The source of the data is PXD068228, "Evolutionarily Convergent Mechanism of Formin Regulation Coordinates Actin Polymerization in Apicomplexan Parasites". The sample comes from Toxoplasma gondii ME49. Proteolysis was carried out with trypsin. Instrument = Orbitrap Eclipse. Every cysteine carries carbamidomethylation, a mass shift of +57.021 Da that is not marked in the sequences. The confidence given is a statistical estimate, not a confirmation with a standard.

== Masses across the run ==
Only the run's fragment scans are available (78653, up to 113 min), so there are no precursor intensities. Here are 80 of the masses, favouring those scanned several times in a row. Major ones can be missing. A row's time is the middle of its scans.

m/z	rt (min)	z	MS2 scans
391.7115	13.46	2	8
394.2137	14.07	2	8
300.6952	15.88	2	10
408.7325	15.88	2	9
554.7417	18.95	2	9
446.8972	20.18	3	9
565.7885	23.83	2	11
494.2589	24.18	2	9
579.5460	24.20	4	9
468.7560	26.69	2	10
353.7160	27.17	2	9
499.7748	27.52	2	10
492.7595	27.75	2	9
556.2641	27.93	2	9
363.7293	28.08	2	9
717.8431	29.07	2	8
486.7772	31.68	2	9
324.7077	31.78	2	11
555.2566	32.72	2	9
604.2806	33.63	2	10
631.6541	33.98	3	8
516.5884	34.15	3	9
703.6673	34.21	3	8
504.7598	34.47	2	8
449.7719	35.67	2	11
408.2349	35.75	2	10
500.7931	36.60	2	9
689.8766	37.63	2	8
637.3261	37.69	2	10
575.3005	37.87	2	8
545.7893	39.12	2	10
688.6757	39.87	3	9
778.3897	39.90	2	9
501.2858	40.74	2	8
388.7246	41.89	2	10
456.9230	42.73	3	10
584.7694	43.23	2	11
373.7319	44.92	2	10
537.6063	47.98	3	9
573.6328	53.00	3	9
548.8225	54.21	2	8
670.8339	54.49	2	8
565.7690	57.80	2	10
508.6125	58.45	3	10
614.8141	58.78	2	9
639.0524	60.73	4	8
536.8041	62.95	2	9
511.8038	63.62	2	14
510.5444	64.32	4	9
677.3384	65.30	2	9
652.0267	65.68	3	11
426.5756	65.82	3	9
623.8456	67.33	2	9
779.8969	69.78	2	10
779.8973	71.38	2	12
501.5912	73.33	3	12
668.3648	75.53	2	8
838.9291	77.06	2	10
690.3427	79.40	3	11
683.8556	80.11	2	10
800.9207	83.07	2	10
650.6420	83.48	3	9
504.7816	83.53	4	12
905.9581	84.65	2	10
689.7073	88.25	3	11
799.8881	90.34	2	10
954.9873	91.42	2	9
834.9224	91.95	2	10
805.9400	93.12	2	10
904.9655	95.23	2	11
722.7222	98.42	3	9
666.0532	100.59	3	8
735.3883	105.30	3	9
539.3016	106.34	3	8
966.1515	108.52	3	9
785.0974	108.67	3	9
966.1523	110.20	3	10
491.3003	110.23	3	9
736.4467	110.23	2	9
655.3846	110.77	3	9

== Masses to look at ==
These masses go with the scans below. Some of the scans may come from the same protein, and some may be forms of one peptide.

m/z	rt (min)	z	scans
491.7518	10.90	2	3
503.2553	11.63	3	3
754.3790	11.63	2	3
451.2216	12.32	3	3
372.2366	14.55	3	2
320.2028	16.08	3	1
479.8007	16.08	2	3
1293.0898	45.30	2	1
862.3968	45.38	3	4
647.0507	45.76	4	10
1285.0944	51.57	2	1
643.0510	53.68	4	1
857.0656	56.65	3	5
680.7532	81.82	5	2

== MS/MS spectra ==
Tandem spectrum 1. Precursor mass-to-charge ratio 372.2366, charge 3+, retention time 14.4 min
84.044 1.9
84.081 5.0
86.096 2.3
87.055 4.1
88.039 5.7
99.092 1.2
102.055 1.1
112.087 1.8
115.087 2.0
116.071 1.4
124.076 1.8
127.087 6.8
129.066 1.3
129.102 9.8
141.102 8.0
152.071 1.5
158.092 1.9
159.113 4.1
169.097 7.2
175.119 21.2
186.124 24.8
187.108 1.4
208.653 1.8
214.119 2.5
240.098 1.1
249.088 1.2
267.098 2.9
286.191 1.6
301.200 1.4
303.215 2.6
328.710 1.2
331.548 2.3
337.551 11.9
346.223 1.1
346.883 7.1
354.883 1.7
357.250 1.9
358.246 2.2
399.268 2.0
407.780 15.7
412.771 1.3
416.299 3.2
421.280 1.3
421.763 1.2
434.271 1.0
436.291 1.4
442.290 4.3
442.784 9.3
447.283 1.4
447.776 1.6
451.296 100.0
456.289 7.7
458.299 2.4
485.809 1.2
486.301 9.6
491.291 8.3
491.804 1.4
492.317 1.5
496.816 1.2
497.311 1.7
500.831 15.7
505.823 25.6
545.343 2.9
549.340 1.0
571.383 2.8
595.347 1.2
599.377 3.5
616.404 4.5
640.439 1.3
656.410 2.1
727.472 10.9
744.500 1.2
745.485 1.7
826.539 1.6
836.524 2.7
Proposed peptide: NVSVK[+42.0470]ELKR (90%)
Explained peaks: 451.30: y7²⁺, 186.12: a2, 175.12: y1, 500.83: y8²⁺, 407.78: y6²⁺, 442.78: y7-NH3²⁺, 169.10: internal VS-H2O, 84.08: Imm-K-NH3, 442.29: y7-H2O²⁺, 87.06: a1, 159.11: internal VS-CO, 416.30: y3, 545.34: y4, 303.22: y2, 214.12: b2, 86.10: Imm-L/I, 358.25: y5²⁺, 158.09: y1-NH3, 84.04: Imm-E-H2O, 357.25: internal SVK[+42.0470], 112.09: Imm-R-NH3, 208.65: y3²⁺, 286.19: y2-NH3, 492.32: y8-NH3²⁺, 301.20: y7³⁺, 187.11: internal VS, 102.06: Imm-E

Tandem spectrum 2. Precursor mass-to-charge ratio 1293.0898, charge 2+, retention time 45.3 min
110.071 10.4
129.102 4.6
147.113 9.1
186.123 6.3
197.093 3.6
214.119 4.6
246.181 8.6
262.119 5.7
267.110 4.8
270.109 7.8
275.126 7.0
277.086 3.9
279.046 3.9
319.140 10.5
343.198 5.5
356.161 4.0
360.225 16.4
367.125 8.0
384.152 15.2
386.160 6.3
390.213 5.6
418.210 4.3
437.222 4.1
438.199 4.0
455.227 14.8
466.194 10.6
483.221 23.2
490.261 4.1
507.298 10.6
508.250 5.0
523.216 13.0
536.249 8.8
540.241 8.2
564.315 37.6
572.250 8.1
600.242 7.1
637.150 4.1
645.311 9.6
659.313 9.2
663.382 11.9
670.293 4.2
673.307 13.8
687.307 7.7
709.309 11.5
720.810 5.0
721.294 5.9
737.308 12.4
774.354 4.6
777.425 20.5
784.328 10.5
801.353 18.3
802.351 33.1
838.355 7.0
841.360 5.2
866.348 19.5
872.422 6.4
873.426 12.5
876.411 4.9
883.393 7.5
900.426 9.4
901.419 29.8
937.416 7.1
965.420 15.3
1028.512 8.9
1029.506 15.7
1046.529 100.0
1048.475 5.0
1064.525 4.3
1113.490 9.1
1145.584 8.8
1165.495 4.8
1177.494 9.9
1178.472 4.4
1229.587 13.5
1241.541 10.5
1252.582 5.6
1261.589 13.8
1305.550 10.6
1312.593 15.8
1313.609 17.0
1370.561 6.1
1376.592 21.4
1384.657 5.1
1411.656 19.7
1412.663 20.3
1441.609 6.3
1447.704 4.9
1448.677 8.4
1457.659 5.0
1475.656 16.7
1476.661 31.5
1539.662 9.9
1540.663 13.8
Proposed peptide: SVEM[+15.9949]HHEVM[+15.9949]EQAVPGDNVGFNVK (99%)
Explained peaks: 1046.53: y10, 564.32: y5, 802.35: b7-CH4SO, 901.42: b8-CH4SO, 483.22: internal PGDNV, 1376.59: b12-CH4SO, 777.43: y7, 866.35: b7, 1475.66: b13-CH4SO, 360.23: y3, 1029.51: y10-NH3, 965.42: b8, 384.15: internal PGDN, 1540.66: b13 M+1, 673.31: b6-CH4SO, 737.31: b6, 663.38: y6, 709.31: a6, 507.30: y4, 1305.55: b11-CH4SO, 319.14: internal GFN, 110.07: Imm-H, 1177.49: b10-CH4SO, 1539.66: b13, 1113.49: b20²⁺, 147.11: y1, 1028.51: y10-H2O, 1145.58: y11, 536.25: b5-CH4SO, 246.18: y2, 540.24: internal PGDNVG, 572.25: a5, 270.11: internal PGD, 937.42: a8, 600.24: b5, 838.36: b15-H2O²⁺, 343.20: y3-NH3, 720.81: b12²⁺, 129.10: y1-H2O, 418.21: internal NVGF, 490.26: y4-NH3

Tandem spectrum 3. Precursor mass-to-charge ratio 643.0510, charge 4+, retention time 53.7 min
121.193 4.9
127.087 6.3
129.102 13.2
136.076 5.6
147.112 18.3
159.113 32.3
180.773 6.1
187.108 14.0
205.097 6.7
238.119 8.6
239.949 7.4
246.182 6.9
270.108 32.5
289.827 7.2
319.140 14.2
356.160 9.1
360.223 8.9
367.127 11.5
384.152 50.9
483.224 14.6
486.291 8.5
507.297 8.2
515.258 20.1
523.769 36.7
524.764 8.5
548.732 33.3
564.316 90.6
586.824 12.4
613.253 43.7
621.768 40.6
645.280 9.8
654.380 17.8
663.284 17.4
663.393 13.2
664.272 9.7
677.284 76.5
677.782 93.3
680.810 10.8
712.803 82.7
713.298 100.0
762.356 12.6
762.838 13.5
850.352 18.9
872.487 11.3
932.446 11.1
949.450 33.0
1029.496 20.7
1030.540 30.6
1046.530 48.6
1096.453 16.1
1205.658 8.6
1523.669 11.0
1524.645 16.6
Compared with scan 2, this peptide measures about 15.99 Da lighter. The peaks in common include scan 2's y1, y2, y3, y4, y5 and y10. Moved by the same mass, divided by the ion's charge: that scan's b7 to 850.35, b12²⁺ to 712.80, b13 to 1523.67.
Proposed peptide: SVEMHHEVM[+15.9949]EQAVPGDNVGFNVK (85%); alternatively SVEM[+15.9949]HHEVMEQAVPGDNVGFNVK (10%)
Explained peaks, taking the likeliest candidate: 713.30: b12²⁺ M+1, 677.78: b11²⁺ M+1, 564.32: y5, 712.80: b12²⁺, 677.28: b11²⁺, 384.15: internal PGDN, 1046.53: y10, 613.25: b10²⁺, 523.77: y10²⁺, 548.73: b9²⁺, 270.11: internal PGD, 159.11: a2, 1029.50: y10-NH3, 515.26: y10-NH3²⁺, 850.35: b7, 147.11: y1, 1096.45: b9, 483.22: internal PGDNV, 319.14: internal GFN, 187.11: b2, 129.10: y1-H2O, 932.45: y9-NH3, 1523.67: b13, 360.22: y3, 507.30: y4, 246.18: y2, 205.10: internal GF

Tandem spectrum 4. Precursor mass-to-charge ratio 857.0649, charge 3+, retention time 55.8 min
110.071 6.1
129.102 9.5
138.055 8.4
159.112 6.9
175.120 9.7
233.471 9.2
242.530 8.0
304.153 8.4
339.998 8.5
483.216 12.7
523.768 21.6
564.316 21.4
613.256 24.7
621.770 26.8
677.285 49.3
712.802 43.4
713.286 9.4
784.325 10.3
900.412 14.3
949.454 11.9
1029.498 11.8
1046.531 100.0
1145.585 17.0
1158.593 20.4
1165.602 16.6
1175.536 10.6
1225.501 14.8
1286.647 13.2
The same neutral mass as scan 3, at another charge, but 2 min later. A modification may sit on another residue here, which would move the fragments between the two sites. Recurring here: scan 3's b10²⁺, b11²⁺, b12²⁺, y5, y10 and y10²⁺.
Proposed peptide: SVEM[+15.9949]HHEVMEQAVPGDNVGFNVK (85%); alternatively SVEMHHEVM[+15.9949]EQAVPGDNVGFNVK (5%)
Explained peaks, taking the likeliest candidate: 1046.53: y10, 677.29: b11²⁺, 712.80: b12²⁺, 613.26: b10²⁺, 523.77: y10²⁺, 564.32: y5, 1225.50: b10, 483.22: b8²⁺, 1029.50: y10-NH3, 129.10: y1-H2O, 159.11: a2, 110.07: Imm-H

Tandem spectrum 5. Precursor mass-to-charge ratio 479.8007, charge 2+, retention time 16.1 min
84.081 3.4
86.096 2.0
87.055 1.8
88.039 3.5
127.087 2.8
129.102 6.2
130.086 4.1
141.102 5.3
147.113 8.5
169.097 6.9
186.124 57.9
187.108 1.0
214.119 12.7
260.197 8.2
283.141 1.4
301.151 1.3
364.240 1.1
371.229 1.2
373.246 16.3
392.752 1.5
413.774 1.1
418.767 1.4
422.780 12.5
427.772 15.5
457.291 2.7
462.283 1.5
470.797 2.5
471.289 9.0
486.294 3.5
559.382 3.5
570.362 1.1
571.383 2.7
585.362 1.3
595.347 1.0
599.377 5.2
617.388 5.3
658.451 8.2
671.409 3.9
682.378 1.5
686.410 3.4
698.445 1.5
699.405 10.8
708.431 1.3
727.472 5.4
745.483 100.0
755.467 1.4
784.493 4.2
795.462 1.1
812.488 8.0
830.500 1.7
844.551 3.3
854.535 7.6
Compared with scan 1, this peptide measures about 156.10 Da lighter. Shared peaks include scan 1's b2. Moved by the same mass, divided by the ion's charge: that scan's y2 to 147.11 (y1 here), y3 to 260.20 (y2 here), y7²⁺ to 373.25 (y6²⁺ here), y8²⁺ to 422.78 (y7²⁺ here).
Proposed peptide: NVSVK[+42.0470]ELK (90%)
Explained peaks: 745.48: y6, 186.12: a2, 373.25: y6²⁺, 214.12: b2, 422.78: y7²⁺, 699.41: b6, 471.29: parent-NH3²⁺, 147.11: y1, 658.45: y5, 260.20: y2, 812.49: b7, 169.10: internal VS-H2O, 129.10: y1-H2O, 727.47: y6-H2O, 784.49: a7, 130.09: y1-NH3, 671.41: a6, 486.29: internal SVK[+42.0470]E, 559.38: y4, 84.08: Imm-K-NH3, 844.55: y7, 470.80: parent-H2O²⁺, 86.10: Imm-L/I, 87.06: a1, 682.38: b6-NH3, 283.14: b3-H2O, 301.15: b3, 371.23: y3-H2O, 413.77: y7-H2O²⁺, 795.46: b7-NH3, 364.24: y6-H2O²⁺, 570.36: b5, 187.11: internal VS

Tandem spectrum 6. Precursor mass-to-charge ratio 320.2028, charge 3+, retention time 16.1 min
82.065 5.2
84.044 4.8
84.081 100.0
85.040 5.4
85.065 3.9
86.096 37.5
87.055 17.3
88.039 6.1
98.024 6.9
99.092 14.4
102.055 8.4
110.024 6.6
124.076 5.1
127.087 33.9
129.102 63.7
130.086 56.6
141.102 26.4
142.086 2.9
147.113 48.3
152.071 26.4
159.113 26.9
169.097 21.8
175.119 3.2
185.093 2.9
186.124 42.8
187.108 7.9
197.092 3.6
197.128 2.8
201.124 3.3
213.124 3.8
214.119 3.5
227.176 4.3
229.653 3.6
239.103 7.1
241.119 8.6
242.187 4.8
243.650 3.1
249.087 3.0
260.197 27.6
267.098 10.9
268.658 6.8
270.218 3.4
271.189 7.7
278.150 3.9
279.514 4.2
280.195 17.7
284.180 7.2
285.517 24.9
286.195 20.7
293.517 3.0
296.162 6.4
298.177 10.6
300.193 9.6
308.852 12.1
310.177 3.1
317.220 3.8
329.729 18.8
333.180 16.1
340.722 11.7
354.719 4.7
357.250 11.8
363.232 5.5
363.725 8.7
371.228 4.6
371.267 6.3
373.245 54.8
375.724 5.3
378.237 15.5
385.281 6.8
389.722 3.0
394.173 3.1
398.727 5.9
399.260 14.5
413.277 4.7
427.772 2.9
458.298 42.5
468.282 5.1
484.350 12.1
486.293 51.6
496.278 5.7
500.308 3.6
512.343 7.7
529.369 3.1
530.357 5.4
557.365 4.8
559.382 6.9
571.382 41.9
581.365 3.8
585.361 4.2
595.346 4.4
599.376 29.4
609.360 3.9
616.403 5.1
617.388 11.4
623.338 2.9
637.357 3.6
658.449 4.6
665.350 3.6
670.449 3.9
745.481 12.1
The same neutral mass as scan 5, at another charge and at about the same time. Recurring here: that scan's b2, y1, y2, y4, y5, y6 and y6²⁺.
Proposed peptide: NVSVK[+42.0470]ELK (85%)
Explained peaks: 84.08: Imm-K-NH3, 129.10: y1-H2O, 130.09: y1-NH3, 373.25: y6²⁺, 486.29: internal SVK[+42.0470]E, 147.11: y1, 186.12: a2, 86.10: Imm-L/I, 260.20: y2, 329.73: y5²⁺, 280.20: y4²⁺, 87.06: a1, 399.26: internal VK[+42.0470]E, 745.48: y6, 357.25: internal SVK[+42.0470], 102.06: Imm-E, 271.19: y4-H2O²⁺, 512.34: internal VK[+42.0470]EL, 559.38: y4, 242.19: y2-H2O, 84.04: Imm-E-H2O, 413.28: internal K[+42.0470]EL, 658.45: y5, 371.23: y3-H2O, 197.09: b2-NH3, 214.12: b2

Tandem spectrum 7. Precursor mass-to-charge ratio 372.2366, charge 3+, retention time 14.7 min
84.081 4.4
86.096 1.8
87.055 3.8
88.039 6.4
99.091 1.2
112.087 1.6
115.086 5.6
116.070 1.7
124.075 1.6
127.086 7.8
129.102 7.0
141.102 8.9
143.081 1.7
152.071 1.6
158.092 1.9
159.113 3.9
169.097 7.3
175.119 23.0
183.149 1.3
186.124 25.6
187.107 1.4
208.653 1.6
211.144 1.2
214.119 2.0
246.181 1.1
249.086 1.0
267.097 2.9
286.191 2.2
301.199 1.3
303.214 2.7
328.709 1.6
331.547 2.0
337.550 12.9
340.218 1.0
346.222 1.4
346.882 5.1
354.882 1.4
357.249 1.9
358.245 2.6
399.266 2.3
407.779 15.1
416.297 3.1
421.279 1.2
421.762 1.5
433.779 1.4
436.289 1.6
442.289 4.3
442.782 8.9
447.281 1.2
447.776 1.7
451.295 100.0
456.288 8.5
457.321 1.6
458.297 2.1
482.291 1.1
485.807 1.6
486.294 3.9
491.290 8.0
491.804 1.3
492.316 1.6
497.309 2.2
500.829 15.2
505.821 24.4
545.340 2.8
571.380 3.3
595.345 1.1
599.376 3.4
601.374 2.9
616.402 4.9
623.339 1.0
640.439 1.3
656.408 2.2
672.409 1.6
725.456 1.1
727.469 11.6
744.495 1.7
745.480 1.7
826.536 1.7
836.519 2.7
The same precursor as scan 1 and at about the same time. Recurring here: scan 1's y3, y3²⁺, y4, y5²⁺, y6²⁺, y7²⁺, y7³⁺ and y8²⁺.
Proposed peptide: NVSVK[+42.0470]ELKR (90%)
Explained peaks: 451.30: y7²⁺, 186.12: a2, 175.12: y1, 500.83: y8²⁺, 407.78: y6²⁺, 442.78: y7-NH3²⁺, 169.10: internal VS-H2O, 84.08: Imm-K-NH3, 442.29: y7-H2O²⁺, 159.11: internal VS-CO, 486.29: internal SVK[+42.0470]E, 87.06: a1, 416.30: y3, 545.34: y4, 303.21: y2, 358.25: y5²⁺, 286.19: y2-NH3, 214.12: b2, 158.09: y1-NH3, 357.25: internal SVK[+42.0470], 86.10: Imm-L/I, 112.09: Imm-R-NH3, 492.32: y8-NH3²⁺, 208.65: y3²⁺, 187.11: internal VS, 301.20: y7³⁺

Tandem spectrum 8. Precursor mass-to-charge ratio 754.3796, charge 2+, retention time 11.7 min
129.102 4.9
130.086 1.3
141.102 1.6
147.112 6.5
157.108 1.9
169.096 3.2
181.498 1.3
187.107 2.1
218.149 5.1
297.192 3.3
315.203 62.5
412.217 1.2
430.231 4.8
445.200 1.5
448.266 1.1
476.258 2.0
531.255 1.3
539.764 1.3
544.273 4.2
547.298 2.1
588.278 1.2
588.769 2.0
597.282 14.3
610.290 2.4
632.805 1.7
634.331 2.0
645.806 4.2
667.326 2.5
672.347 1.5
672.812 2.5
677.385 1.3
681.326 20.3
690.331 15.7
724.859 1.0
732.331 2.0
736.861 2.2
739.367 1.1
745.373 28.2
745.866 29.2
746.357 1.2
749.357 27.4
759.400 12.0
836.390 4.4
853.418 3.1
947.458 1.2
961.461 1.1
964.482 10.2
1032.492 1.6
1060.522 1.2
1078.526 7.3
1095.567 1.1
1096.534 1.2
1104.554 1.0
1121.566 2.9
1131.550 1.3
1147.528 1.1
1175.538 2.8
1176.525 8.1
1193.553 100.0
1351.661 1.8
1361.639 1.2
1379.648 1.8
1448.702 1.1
Proposed peptide: RGYVASDSKNDPAK (99%)
Explained peaks: 1193.55: b11, 315.20: y3, 745.87: parent-NH3²⁺, 745.37: parent-H2O²⁺, 749.36: b7, 681.33: b13²⁺, 597.28: b11²⁺, 759.40: y7, 964.48: b9, 1176.53: b11-NH3, 1078.53: b10, 147.11: y1, 218.15: y2, 129.10: y1-H2O, 430.23: y4, 836.39: b8, 645.81: b12²⁺, 544.27: y5, 297.19: y3-H2O, 169.10: internal PA, 1175.54: b11-H2O, 667.33: y13-H2O²⁺, 672.81: b13-NH3²⁺, 547.30: b5, 732.33: b7-NH3, 634.33: b6, 588.77: b11-NH3²⁺, 476.26: b4, 1032.49: y10, 141.10: internal PA-CO, 445.20: internal DSKN, 539.76: b10²⁺, 531.26: b10-NH3²⁺, 130.09: y1-NH3, 588.28: b11-H2O²⁺, 1361.64: b13, 412.22: y4-H2O, 947.46: b9-NH3, 1060.52: b10-H2O, 961.46: y9, 448.27: a4

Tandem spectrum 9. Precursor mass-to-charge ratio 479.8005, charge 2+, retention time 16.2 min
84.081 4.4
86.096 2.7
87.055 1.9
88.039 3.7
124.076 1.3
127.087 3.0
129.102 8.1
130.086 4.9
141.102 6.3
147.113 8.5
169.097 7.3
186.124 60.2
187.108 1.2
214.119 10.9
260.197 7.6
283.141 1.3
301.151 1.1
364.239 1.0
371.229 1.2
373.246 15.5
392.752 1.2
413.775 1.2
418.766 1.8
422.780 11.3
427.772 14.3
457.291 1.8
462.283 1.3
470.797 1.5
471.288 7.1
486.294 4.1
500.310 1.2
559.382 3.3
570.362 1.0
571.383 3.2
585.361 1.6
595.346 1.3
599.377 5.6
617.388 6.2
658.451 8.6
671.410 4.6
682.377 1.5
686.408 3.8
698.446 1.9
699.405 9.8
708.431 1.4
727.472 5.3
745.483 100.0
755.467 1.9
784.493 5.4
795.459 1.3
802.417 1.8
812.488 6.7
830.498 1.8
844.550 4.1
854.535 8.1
The same neutral mass as scan 6, at another charge and at about the same time. Recurring here: that scan's b2, y1, y2, y4, y5, y6 and y6²⁺.
Proposed peptide: NVSVK[+42.0470]ELK (90%)
Explained peaks: 745.48: y6, 186.12: a2, 373.25: y6²⁺, 422.78: y7²⁺, 214.12: b2, 699.41: b6, 658.45: y5, 147.11: y1, 129.10: y1-H2O, 260.20: y2, 169.10: internal VS-H2O, 471.29: parent-NH3²⁺, 812.49: b7, 784.49: a7, 727.47: y6-H2O, 130.09: y1-NH3, 671.41: a6, 84.08: Imm-K-NH3, 486.29: internal SVK[+42.0470]E, 844.55: y7, 559.38: y4, 86.10: Imm-L/I, 87.06: a1, 682.38: b6-NH3, 470.80: parent-H2O²⁺, 283.14: b3-H2O, 795.46: b7-NH3, 371.23: y3-H2O, 413.78: y7-H2O²⁺, 187.11: internal VS, 301.15: b3, 364.24: y6-H2O²⁺, 570.36: b5

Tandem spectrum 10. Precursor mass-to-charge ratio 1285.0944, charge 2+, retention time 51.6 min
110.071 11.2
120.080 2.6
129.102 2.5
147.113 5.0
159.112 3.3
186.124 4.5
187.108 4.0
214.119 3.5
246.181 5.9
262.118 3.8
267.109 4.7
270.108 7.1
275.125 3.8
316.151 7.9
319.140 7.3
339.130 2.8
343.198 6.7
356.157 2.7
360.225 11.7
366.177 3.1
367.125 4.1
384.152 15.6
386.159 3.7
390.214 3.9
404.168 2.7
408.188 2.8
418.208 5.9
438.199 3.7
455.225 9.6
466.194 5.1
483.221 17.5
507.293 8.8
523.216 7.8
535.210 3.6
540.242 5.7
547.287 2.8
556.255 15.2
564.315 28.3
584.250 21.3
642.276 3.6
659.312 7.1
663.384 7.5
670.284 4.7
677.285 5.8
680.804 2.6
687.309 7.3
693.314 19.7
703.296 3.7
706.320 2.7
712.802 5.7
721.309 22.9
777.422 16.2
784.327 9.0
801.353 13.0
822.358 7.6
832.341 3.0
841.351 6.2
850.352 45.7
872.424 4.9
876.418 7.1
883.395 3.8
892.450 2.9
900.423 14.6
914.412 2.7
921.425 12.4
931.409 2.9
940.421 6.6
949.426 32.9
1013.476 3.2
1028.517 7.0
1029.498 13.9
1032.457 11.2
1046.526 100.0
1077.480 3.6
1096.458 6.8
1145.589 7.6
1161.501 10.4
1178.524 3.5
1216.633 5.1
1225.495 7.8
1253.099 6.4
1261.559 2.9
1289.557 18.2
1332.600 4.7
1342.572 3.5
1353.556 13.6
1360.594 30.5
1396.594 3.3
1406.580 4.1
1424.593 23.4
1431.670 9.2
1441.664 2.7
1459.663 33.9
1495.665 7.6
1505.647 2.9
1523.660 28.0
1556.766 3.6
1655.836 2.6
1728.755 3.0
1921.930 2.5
Same neutral mass as scan 3, at another charge, but 2 min earlier. Shared peaks include scan 3's b12²⁺, b13, y1, y2, y3, y4, y5 and y10.
Proposed peptide: SVEMHHEVM[+15.9949]EQAVPGDNVGFNVK (99%)
Explained peaks: 1046.53: y10, 850.35: b7, 1459.66: b13-CH4SO, 949.43: b8, 1360.59: b12-CH4SO, 564.32: y5, 1523.66: b13, 1424.59: b12, 721.31: b6, 584.25: b5, 693.31: a6, 1289.56: b11-CH4SO, 483.22: internal PGDNV, 777.42: y7, 384.15: internal PGDN, 556.26: a5, 1029.50: y10-NH3, 1353.56: b11, 921.43: a8, 360.23: y3, 1032.46: b9-CH4SO, 110.07: Imm-H, 1161.50: b10-CH4SO, 507.29: y4, 316.15: b3, 1225.50: b10, 822.36: a7, 1495.67: a13, 1145.59: y11, 663.38: y6, 319.14: internal GFN, 270.11: internal PGD, 1028.52: y10-H2O, 1096.46: b9, 343.20: y3-NH3, 1253.10: parent-CH4SO²⁺, 246.18: y2, 418.21: internal NVGF, 677.29: b11²⁺, 712.80: b12²⁺, 540.24: internal PGDNVG, 1216.63: y12, 147.11: y1, 267.11: internal HE, 186.12: internal NV-CO, 1406.58: b12-H2O, 187.11: b2, 262.12: internal FN, 275.13: internal HH, 386.16: internal HHE-H2O, 703.30: b6-H2O, 535.21: internal EMHH, 1556.77: y15-CH4SO, 214.12: internal NV, 1396.59: a12, 159.11: a2, 366.18: internal HEV, 832.34: b7-H2O, 1728.76: b16-CH4SO, 892.45: y8, 931.41: b8-H2O, 1505.65: b13-H2O, 547.29: y5-NH3, 404.17: internal HHE, 120.08: Imm-F, 1655.84: y16-CH4SO, 1921.93: y18-CH4SO, 129.10: y1-H2O

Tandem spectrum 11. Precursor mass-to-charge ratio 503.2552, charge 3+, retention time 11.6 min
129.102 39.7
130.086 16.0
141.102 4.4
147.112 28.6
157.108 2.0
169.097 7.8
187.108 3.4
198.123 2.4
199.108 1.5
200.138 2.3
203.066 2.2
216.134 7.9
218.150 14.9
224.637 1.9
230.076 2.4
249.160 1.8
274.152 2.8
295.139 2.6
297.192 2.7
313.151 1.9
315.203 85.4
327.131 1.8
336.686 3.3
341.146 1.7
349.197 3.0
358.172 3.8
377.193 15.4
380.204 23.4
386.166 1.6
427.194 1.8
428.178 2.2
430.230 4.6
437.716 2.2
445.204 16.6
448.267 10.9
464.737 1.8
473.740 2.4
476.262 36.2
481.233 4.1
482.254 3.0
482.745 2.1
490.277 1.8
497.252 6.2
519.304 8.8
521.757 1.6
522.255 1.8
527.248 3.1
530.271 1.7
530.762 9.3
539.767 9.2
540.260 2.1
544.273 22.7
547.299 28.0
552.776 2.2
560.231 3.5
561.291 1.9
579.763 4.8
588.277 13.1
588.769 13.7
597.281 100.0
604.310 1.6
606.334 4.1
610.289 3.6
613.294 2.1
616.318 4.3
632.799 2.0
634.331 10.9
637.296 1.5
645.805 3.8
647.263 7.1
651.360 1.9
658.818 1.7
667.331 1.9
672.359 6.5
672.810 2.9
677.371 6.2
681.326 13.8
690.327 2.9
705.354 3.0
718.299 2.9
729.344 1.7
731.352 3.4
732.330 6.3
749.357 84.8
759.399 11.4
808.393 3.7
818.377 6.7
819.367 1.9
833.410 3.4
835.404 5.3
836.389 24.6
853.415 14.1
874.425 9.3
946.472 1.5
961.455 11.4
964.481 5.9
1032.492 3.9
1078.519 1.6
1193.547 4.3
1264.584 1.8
Same neutral mass as scan 8, in a different charge state and at about the same time. Shared peaks include that scan's y1, y2, y3, y4, y5, y7, y9 and y10.
Proposed peptide: RGYVASDSKNDPAK (99%)
Explained peaks: 597.28: b11²⁺, 315.20: y3, 749.36: b7, 129.10: y1-H2O, 476.26: b4, 147.11: y1, 547.30: b5, 836.39: b8, 380.20: y7²⁺, 544.27: y5, 445.20: internal DSKN, 130.09: y1-NH3, 377.19: b3, 218.15: y2, 681.33: b13²⁺, 588.77: b11-NH3²⁺, 588.28: b11-H2O²⁺, 961.46: y9, 759.40: y7, 448.27: a4, 634.33: b6, 530.76: b10-H2O²⁺, 874.43: y8, 539.77: b10²⁺, 519.30: a5, 216.13: internal SK, 169.10: internal PA, 818.38: b8-H2O, 732.33: b7-NH3, 497.25: parent-H2O³⁺, 964.48: b9, 430.23: y4, 141.10: internal PA-CO, 1193.55: b11, 616.32: b6-H2O, 481.23: y9²⁺, 606.33: a6, 1032.49: y10, 645.81: b12²⁺, 358.17: internal KND, 808.39: a8, 731.35: b7-H2O, 336.69: y6²⁺, 527.25: y5-NH3, 349.20: a3, 672.81: b13-NH3²⁺, 274.15: b5²⁺, 297.19: y3-H2O, 473.74: b9-H2O²⁺, 230.08: internal ND, 198.12: internal SK-H2O, 200.14: y2-H2O, 203.07: internal SD, 437.72: y8²⁺, 482.75: b9²⁺, 819.37: b8-NH3, 327.13: internal NDP, 530.27: b5-NH3, 1078.52: b10, 637.30: b12-NH3²⁺, 946.47: b9-H2O

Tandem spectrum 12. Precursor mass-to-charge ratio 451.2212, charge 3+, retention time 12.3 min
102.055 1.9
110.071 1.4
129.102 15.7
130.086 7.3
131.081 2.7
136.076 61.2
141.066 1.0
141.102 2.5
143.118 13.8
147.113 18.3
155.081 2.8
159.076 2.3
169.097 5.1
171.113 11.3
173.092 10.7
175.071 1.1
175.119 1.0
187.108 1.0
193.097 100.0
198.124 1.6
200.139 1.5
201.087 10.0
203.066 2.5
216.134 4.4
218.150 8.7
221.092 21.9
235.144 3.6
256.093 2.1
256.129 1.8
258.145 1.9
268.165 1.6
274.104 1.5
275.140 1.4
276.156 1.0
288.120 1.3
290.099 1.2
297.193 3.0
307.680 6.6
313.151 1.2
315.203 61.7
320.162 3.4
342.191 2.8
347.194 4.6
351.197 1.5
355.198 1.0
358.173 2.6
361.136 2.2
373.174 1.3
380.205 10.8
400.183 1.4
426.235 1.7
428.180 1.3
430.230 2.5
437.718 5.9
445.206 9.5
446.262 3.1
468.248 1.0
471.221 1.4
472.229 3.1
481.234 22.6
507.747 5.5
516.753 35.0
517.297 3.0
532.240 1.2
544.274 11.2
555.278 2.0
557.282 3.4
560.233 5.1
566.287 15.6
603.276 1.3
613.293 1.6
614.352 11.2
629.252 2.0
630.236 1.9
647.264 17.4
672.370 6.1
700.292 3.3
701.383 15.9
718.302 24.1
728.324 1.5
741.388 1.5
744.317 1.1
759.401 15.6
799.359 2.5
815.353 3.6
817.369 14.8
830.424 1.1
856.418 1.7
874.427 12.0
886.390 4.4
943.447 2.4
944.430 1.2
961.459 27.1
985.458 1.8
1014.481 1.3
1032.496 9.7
Relative to scan 11, the neutral mass is about 156.10 Da lighter. Shared peaks include that scan's y5, y7, y7²⁺, y8, y8²⁺, y9, y9²⁺ and y10. Moved by the same mass, divided by the ion's charge: that scan's b3 to 221.09 (b2 here), b4 to 320.16 (b3 here), b13²⁺ to 603.28 (b12²⁺ here).
Proposed peptide: GYVASDSKNDPAK (99%)
Explained peaks: 193.10: a2, 315.20: y3, 136.08: Imm-Y, 516.75: y10²⁺, 961.46: y9, 481.23: y9²⁺, 221.09: b2, 147.11: y1, 129.10: y1-H2O, 759.40: y7, 566.29: y11²⁺, 143.12: internal VA-CO, 874.43: y8, 171.11: internal VA, 544.27: y5, 380.21: y7²⁺, 1032.50: y10, 445.21: internal DSKN, 218.15: y2, 130.09: y1-NH3, 672.37: y6, 437.72: y8²⁺, 507.75: y10-H2O²⁺, 169.10: internal PA, 216.13: internal SK, 557.28: y11-H2O²⁺, 320.16: b3, 472.23: y9-H2O²⁺, 297.19: y3-H2O, 131.08: internal AS-CO, 358.17: internal KND, 141.10: internal PA-CO, 430.23: y4, 203.07: internal SD, 943.45: y9-H2O, 159.08: internal AS, 361.14: internal ASDS, 256.09: internal ASD-H2O, 258.15: internal VAS, 856.42: y8-H2O, 198.12: internal SK-H2O, 274.10: internal ASD, 741.39: y7-H2O, 200.14: y2-H2O, 1014.48: y10-H2O, 373.17: internal VASD, 603.28: b12²⁺, 290.10: internal SDS, 944.43: y9-NH3, 175.07: internal SD-CO, 141.07: internal AS-H2O

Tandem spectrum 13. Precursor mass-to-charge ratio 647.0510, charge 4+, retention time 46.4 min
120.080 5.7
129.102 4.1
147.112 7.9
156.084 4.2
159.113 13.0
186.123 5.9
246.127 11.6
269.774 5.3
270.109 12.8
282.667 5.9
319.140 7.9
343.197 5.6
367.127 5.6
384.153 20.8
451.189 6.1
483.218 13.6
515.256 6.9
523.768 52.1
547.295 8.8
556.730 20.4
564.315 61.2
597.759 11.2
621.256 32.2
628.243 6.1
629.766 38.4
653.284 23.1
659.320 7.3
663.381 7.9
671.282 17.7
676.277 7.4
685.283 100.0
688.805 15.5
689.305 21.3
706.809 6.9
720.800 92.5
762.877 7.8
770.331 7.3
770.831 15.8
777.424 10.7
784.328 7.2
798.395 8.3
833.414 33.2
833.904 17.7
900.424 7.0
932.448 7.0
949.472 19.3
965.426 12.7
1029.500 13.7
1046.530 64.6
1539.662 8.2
Same neutral mass as scan 2, at another charge. Shared peaks include that scan's b8, b12²⁺, b13, y1, y5, y6, y7 and y10.
Proposed peptide: SVEM[+15.9949]HHEVM[+15.9949]EQAVPGDNVGFNVK (99%)
Explained peaks: 685.28: b11²⁺, 720.80: b12²⁺, 1046.53: y10, 564.32: y5, 523.77: y10²⁺, 621.26: b10²⁺, 384.15: internal PGDN, 556.73: b9²⁺, 949.47: y9, 1029.50: y10-NH3, 483.22: b8²⁺, 159.11: a2, 270.11: internal PGD, 965.43: b8, 777.42: y7, 547.30: y5-NH3, 1539.66: b13, 319.14: internal GFN, 147.11: y1, 663.38: y6, 676.28: b11-H2O²⁺, 770.33: b13²⁺, 932.45: y9-NH3, 515.26: y10-NH3²⁺, 120.08: Imm-F, 343.20: y3-NH3, 129.10: y1-H2O

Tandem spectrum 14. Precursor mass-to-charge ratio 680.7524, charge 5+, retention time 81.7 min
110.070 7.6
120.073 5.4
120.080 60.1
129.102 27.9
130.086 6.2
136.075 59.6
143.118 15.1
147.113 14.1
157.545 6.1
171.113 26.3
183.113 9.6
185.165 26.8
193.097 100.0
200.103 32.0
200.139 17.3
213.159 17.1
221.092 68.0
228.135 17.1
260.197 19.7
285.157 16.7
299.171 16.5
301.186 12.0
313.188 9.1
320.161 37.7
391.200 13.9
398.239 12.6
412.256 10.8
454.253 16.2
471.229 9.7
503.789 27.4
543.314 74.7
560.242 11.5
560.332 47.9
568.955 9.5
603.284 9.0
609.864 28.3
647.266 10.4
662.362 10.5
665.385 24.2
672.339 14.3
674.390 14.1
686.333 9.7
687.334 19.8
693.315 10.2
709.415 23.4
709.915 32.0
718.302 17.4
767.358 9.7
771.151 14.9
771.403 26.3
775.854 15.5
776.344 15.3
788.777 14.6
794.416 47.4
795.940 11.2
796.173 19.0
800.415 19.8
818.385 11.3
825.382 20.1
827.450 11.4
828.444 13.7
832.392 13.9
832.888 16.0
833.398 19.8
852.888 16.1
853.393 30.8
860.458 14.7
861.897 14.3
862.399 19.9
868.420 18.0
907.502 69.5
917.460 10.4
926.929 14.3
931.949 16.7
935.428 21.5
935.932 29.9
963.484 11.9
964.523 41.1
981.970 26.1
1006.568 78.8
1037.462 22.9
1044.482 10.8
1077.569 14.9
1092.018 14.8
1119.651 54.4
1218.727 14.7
Relative to scan 12, this peptide measures about 2048.08 Da heavier. The peaks in common include scan 12's b2, b3, b12²⁺ and y1.
Proposed peptide: GYVASDSKNDPAKGCATFLAQVIVLNHPGEIK (99%)
Explained peaks: 193.10: a2, 1006.57: y9, 543.31: y5, 907.50: y8, 221.09: b2, 120.08: Imm-F, 136.08: Imm-Y, 1119.65: y10, 560.33: y10²⁺, 794.42: y7, 320.16: b3, 200.10: internal AQ, 709.92: y13²⁺ M+1, 853.39: b17-NH3²⁺, 935.93: b18²⁺ M+1, 609.86: y11²⁺, 129.10: y1-H2O, 503.79: y9²⁺, 185.17: internal VI-CO, 171.11: internal VA, 665.39: y12-NH3²⁺, 709.42: y13²⁺, 1037.46: b10, 935.43: b18²⁺, 862.40: b17²⁺ M+1, 260.20: y2, 200.14: internal AK, 228.14: internal QV, 213.16: internal VI, 299.17: internal AQV, 454.25: y8²⁺, 852.89: b17-H2O²⁺, 775.85: b15²⁺, 143.12: internal VA-CO, 1218.73: y11, 926.93: b18-NH3²⁺, 861.90: b17²⁺, 147.11: y1, 391.20: b4, 412.26: internal LAQV, 662.36: y6-H2O, 313.19: internal LAQ, 603.28: b12²⁺, 110.07: Imm-H, 130.09: y1-NH3

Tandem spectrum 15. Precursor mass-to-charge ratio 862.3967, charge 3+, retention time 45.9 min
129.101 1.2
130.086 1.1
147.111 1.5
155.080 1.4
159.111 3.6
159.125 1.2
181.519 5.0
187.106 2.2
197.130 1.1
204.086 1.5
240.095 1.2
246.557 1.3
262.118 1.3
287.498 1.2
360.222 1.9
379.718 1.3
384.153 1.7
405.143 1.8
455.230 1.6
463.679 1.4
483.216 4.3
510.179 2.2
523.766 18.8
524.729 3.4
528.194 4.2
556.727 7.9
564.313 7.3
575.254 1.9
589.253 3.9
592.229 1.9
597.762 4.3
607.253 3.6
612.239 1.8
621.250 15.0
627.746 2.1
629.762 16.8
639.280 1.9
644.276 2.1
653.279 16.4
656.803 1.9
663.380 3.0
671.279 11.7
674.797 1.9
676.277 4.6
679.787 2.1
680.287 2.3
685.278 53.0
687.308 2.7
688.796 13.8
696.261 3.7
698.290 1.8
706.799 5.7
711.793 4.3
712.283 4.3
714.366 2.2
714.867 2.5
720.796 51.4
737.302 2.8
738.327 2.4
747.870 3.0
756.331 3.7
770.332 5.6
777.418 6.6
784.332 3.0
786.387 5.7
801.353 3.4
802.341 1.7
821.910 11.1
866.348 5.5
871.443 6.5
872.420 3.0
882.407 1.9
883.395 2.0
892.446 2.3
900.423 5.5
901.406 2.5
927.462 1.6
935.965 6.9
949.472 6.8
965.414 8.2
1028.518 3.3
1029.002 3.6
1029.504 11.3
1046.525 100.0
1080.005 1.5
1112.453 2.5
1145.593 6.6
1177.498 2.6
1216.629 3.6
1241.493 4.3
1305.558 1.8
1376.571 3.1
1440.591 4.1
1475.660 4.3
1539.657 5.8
Same neutral mass as scan 2, in a different charge state. Shared peaks include that scan's b13, y1, y3, y5, y6, y7, y10 and y11.
Proposed peptide: SVEM[+15.9949]HHEVM[+15.9949]EQAVPGDNVGFNVK (99%)
Explained peaks: 1046.53: y10, 685.28: b11²⁺, 720.80: b12²⁺, 523.77: y10²⁺, 621.25: b10²⁺, 1029.50: y10-NH3, 965.41: b8, 556.73: b9²⁺, 564.31: y5, 949.47: y9, 777.42: y7, 1145.59: y11, 1539.66: b13, 770.33: b13²⁺, 866.35: b7, 676.28: b11-H2O²⁺, 483.22: b8²⁺, 1241.49: b10, 712.28: b12-NH3²⁺, 1475.66: b13-CH4SO, 711.79: b12-H2O²⁺, 1440.59: b12, 1216.63: y12, 159.11: a2, 1028.52: y10-H2O, 663.38: y6, 737.30: b6, 1177.50: b10-CH4SO, 1112.45: b9, 892.45: y8, 187.11: b2, 360.22: y3, 612.24: b10-H2O²⁺, 405.14: internal M[+15.9949]EQ, 1305.56: b11-CH4SO, 802.34: b7-CH4SO, 384.15: internal PGDN, 147.11: y1, 155.08: internal PG, 262.12: internal FN, 129.10: y1-H2O, 130.09: y1-NH3, 197.13: internal VP

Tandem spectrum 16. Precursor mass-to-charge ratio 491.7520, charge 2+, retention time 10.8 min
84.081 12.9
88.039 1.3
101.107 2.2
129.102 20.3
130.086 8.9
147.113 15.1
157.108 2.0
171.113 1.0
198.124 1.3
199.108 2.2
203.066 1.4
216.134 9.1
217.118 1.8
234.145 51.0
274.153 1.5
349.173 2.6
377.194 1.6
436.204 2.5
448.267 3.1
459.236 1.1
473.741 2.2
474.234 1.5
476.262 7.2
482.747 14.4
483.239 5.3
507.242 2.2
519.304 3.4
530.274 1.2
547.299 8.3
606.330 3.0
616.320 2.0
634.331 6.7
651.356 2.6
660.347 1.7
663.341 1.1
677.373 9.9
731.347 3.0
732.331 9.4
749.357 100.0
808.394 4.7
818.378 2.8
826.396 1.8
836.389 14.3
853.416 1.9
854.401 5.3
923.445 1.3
Against scan 11, this peptide measures about 525.25 Da lighter. Shared peaks include scan 11's b3, b4, b5, b5²⁺, b6, b7, b8 and y1. Moved by the same mass: scan 11's y7 to 234.15 (y2 here), y8 to 349.17 (y3 here), y9 to 436.20 (y4 here), y10 to 507.24 (y5 here).
Proposed peptide: RGYVASDSK (99%)
Explained peaks: 749.36: b7, 234.15: y2, 129.10: y1-H2O, 147.11: y1, 482.75: parent-H2O²⁺, 836.39: b8, 84.08: Imm-K-NH3, 732.33: b7-NH3, 216.13: y2-H2O, 130.09: y1-NH3, 547.30: b5, 476.26: b4, 634.33: b6, 483.24: parent-NH3²⁺, 808.39: a8, 519.30: a5, 448.27: a4, 731.35: b7-H2O, 818.38: b8-H2O, 349.17: y3, 436.20: y4, 101.11: Imm-K, 507.24: y5, 616.32: b6-H2O, 217.12: y2-NH3, 826.40: y8, 377.19: b3, 274.15: b5²⁺, 203.07: internal SD, 88.04: Imm-D, 530.27: b5-NH3, 459.24: b4-NH3, 171.11: internal VA

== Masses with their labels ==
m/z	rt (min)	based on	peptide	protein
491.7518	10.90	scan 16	RGYVASDSK	Elongation factor 1-alpha (A0A125YKL3)
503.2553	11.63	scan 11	RGYVASDSKNDPAK	Elongation factor 1-alpha (A0A125YKL3)
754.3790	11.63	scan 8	RGYVASDSKNDPAK	Elongation factor 1-alpha (A0A125YKL3)
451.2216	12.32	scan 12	GYVASDSKNDPAK	Elongation factor 1-alpha (A0A125YKL3)
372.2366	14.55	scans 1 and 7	NVSVK[+42.0470]ELKR	Elongation factor 1-alpha (A0A125YKL3)
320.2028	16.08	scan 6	NVSVK[+42.0470]ELK	Elongation factor 1-alpha (A0A125YKL3)
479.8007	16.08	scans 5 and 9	NVSVK[+42.0470]ELK	Elongation factor 1-alpha (A0A125YKL3)
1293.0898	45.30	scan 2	SVEM[+15.9949]HHEVM[+15.9949]EQAVPGDNVGFNVK	Elongation factor 1-alpha (A0A125YKL3)
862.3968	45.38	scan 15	SVEM[+15.9949]HHEVM[+15.9949]EQAVPGDNVGFNVK	Elongation factor 1-alpha (A0A125YKL3)
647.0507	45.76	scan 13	SVEM[+15.9949]HHEVM[+15.9949]EQAVPGDNVGFNVK	Elongation factor 1-alpha (A0A125YKL3)
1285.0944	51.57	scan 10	SVEMHHEVM[+15.9949]EQAVPGDNVGFNVK	Elongation factor 1-alpha (A0A125YKL3)
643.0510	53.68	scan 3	SVEMHHEVM[+15.9949]EQAVPGDNVGFNVK (site uncertain)	Elongation factor 1-alpha (A0A125YKL3)
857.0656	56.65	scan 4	SVEM[+15.9949]HHEVMEQAVPGDNVGFNVK (site uncertain)	Elongation factor 1-alpha (A0A125YKL3)
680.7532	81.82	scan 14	GYVASDSKNDPAKGCATFLAQVIVLNHPGEIK	Elongation factor 1-alpha (A0A125YKL3)

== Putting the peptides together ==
- Scans 1, 2, 3, 4, 5, 6, 7, 8, 9, 10, 11, 12, 13, 14, 15 and 16: 7 peptides of Elongation factor 1-alpha (TGME49_286420, A0A125YKL3). These scans cover residues 277-340 of its 448 residues.